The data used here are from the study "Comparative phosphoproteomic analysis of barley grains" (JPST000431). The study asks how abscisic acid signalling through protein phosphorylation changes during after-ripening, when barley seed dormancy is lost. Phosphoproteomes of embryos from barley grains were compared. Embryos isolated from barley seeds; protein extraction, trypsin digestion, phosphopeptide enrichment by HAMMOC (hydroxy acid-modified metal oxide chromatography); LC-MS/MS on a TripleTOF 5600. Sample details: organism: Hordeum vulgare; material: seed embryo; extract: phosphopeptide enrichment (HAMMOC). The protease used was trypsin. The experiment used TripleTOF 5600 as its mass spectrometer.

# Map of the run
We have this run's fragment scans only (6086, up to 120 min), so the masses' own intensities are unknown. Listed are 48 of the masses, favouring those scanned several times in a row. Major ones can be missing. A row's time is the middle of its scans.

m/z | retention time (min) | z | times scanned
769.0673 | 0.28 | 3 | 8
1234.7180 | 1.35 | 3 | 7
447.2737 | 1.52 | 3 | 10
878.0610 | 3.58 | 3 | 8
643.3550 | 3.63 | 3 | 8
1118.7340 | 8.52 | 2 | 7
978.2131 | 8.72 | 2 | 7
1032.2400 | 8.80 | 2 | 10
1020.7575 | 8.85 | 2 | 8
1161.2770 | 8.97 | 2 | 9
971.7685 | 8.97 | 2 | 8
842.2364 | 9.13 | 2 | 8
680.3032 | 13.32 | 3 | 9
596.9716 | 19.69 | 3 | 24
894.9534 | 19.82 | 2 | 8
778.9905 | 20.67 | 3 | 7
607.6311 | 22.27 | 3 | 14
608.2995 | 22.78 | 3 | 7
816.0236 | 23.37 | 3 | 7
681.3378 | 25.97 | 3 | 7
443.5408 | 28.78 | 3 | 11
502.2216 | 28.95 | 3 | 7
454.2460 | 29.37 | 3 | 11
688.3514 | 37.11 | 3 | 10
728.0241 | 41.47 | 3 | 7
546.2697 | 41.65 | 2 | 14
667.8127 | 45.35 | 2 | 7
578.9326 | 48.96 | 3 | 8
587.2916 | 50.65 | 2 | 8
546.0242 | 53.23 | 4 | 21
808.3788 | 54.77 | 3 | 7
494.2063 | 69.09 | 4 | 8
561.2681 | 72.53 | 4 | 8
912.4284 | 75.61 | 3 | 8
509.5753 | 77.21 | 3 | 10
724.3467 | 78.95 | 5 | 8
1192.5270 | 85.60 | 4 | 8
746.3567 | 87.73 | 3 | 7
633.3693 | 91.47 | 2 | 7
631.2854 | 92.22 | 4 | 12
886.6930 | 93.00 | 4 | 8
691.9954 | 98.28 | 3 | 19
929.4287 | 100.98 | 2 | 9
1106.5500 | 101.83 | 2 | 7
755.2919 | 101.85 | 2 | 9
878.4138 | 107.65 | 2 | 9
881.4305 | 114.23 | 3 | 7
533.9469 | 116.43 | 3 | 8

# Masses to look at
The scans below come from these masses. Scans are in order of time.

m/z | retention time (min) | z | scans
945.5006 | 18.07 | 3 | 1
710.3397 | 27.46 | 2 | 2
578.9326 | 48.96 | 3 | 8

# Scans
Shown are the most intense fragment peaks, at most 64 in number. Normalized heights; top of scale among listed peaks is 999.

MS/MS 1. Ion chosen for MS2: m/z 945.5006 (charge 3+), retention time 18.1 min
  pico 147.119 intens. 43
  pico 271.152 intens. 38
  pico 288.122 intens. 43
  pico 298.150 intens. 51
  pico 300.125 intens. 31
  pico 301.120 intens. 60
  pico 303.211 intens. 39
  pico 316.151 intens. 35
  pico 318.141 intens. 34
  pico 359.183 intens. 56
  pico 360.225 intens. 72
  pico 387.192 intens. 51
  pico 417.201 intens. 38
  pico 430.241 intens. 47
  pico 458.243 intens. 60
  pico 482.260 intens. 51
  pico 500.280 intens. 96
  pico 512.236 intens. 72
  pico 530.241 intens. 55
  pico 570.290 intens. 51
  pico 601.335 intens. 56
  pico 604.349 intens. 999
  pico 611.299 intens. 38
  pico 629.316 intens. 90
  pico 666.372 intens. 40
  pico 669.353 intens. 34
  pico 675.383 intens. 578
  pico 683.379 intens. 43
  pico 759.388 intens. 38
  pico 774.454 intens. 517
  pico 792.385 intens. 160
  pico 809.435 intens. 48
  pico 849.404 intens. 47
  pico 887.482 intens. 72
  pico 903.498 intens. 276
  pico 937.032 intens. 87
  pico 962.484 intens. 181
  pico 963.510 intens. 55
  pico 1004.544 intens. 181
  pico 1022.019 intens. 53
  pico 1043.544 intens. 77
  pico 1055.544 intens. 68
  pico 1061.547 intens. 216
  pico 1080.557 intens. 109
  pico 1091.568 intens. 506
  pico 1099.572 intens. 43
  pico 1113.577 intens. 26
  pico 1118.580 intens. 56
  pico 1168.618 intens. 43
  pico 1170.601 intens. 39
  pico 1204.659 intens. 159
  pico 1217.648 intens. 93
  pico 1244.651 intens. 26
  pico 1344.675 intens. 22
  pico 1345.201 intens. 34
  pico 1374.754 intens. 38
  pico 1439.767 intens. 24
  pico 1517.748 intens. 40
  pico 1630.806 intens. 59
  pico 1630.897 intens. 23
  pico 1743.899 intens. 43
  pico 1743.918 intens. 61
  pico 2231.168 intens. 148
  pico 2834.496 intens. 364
Peptide call: VSEALEYGLVGVNEGLISTEVAPFGGVK
Confidence: 70%
Other contenders: VSEALEYGLVGVNEGIISTEVAPFGGVK 30%
Leucine and isoleucine cannot be told apart here.
Peak annotations under the best match: int SEA (288.122), b3 (316.151), y4 (360.225), b4 (387.192), int STEV (417.201), int PFGGV (458.243), b5-H2O (482.260), b5 (500.280), y6 (604.349), b6-H2O (611.299), b6 (629.316), y7 (675.383), y8 (774.454), b7 (792.385), y16^2 (809.435), b8 (849.404), y18^2 (887.482), y9 (903.498), b9 (962.484), y10 (1004.544), b10-H2O (1043.544), b10 (1061.547), y11 (1091.568), b11 (1118.580), y12 (1204.659), b12 (1217.648), y14 (1374.754), b15 (1517.748), b17 (1743.918), b22 (2231.168), precursor (2834.496)

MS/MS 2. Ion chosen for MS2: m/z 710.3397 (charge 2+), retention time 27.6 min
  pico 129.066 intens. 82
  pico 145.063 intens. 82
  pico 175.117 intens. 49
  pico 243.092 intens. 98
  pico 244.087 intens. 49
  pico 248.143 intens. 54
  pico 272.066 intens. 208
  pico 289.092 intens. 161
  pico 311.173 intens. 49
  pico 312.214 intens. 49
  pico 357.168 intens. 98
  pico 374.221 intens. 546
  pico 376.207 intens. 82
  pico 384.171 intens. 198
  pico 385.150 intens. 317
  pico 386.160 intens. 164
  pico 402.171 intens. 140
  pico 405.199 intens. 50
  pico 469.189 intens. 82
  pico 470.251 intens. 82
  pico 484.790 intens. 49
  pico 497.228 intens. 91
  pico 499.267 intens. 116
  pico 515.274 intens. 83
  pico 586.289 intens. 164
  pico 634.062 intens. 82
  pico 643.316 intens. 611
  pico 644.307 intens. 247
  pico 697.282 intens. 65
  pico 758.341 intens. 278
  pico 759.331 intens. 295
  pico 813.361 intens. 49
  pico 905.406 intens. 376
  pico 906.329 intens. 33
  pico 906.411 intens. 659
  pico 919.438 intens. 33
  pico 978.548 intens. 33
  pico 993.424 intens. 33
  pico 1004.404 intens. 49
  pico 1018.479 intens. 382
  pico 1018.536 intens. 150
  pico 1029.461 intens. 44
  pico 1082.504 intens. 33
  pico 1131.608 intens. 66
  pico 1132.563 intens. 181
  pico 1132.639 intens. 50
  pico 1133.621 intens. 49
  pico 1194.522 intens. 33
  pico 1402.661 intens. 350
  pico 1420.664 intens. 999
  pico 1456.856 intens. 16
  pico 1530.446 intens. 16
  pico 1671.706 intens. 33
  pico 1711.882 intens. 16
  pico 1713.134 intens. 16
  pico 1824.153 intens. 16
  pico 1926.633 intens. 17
Peptide call: QC(cam)LIFDGPDAGAR
Confidence: 99%
Peak annotations: y1 (175.117), b2-NH3 (272.066), b2 (289.092), y4 (374.221), b3-H2O (384.171), b3-NH3 (385.150), b3 (402.171), b4 (515.274), y6 (586.289), y7 (643.316), b5-H2O (644.307), y8 (758.341), b6-H2O (759.331), y9 (905.406), y10 (1018.479)

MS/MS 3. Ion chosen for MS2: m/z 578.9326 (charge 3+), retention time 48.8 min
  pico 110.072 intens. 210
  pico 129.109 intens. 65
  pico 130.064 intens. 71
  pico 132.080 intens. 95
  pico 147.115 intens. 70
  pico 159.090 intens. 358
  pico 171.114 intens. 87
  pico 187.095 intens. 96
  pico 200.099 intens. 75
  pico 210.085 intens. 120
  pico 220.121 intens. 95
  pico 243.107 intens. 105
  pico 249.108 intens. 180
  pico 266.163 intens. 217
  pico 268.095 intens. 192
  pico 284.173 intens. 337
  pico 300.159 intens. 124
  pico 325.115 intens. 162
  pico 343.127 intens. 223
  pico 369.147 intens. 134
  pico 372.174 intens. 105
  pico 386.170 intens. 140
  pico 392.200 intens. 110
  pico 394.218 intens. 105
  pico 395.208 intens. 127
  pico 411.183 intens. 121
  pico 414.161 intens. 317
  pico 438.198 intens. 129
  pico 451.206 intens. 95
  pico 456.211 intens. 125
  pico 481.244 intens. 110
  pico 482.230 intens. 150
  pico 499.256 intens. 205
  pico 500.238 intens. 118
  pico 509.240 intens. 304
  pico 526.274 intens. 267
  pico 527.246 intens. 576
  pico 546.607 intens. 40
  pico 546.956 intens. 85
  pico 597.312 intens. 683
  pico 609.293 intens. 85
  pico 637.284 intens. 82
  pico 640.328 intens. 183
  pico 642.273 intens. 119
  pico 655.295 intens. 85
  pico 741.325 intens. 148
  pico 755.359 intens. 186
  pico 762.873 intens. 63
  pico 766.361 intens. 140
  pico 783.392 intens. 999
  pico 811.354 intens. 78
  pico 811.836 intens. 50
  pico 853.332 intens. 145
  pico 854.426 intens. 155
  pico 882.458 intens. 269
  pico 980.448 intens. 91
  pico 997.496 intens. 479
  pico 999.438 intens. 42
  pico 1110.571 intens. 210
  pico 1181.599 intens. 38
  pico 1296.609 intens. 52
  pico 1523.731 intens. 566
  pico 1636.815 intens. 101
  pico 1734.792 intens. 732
Peptide call: IGS(ph)TDAIDVWANQHK
Confidence: 55%
Other contenders: IGST(ph)DAIDVWANQHK 40%
Same sequence; the site is what is uncertain.
Peak annotations under the best match: imm. H (110.072), y1 (147.115), imm. W (159.090), b2 (171.114), int NQ (243.107), y2-H2O (266.163), y2 (284.173), int DAI (300.159), y6^2 (392.200), y3-H2O (394.218), y3-NH3 (395.208), int ANQH (451.206), b5-H3PO4 (456.211), y8^2 (499.256), y4-NH3 (509.240), y4 (526.274), b6-H3PO4 (527.246), y5 (597.312), b7-H3PO4 (640.328), b8-H3PO4 (755.359), y6-NH3 (766.361), y6 (783.392), y14^2 (811.354), b8 (853.332), b9-H3PO4 (854.426), y7 (882.458), y8-NH3 (980.448), y8 (997.496), y9 (1110.571), y10 (1181.599), y14-H3PO4 (1523.731), precursor (1734.792)

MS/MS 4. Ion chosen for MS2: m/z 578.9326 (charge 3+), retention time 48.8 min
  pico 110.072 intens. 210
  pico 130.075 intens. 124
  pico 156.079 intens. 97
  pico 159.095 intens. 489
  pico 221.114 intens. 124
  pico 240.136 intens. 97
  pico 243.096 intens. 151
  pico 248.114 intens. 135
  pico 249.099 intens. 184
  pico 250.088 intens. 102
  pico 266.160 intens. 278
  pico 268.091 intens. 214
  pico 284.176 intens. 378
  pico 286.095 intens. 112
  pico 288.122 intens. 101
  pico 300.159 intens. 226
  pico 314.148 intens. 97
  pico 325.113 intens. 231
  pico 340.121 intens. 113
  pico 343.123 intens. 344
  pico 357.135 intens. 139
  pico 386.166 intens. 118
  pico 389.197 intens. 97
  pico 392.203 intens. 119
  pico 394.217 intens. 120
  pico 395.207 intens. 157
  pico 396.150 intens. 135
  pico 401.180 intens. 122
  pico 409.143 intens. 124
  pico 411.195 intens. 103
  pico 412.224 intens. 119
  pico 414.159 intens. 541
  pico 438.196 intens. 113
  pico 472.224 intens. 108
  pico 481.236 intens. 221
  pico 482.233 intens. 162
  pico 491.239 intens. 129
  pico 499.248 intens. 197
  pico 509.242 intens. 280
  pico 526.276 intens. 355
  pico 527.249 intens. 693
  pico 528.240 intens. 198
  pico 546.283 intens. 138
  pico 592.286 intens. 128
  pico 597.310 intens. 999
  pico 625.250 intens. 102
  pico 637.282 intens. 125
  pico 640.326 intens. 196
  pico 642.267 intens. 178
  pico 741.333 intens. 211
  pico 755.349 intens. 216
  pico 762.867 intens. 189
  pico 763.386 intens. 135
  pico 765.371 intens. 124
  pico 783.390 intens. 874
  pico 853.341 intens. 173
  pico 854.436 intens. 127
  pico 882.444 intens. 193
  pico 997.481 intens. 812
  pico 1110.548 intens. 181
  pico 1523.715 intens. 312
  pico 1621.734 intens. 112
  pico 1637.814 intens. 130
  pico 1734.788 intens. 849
Peptide call: IGS(ph)TDAIDVWANQHK
Confidence: 85%
Other contenders: IGST(ph)DAIDVWANQHK 15%
Same sequence; the site is what is uncertain.
Peak annotations under the best match: imm. H (110.072), b3-H3PO4 (240.136), y2-H2O (266.160), y2 (284.176), int ANQ (314.148), y6^2 (392.203), y3-H2O (394.217), y3-NH3 (395.207), int DVW (401.180), y3 (412.224), y8^2 (499.248), y4-NH3 (509.242), y4 (526.276), b6-H3PO4 (527.249), precursor-H3PO4^3 (546.283), y5 (597.310), b7-H3PO4 (640.326), b8-H3PO4 (755.349), y6 (783.390), b8 (853.341), b9-H3PO4 (854.436), y7 (882.444), y8 (997.481), y9 (1110.548), y14-H3PO4 (1523.715), precursor (1734.788)

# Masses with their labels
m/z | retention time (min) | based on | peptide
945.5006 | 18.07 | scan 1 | VSEALEYGLVGVNEGLISTEVAPFGGVK (I or L uncertain)
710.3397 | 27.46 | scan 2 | QC(cam)LIFDGPDAGAR
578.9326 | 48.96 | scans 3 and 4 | IGS(ph)TDAIDVWANQHK (site uncertain)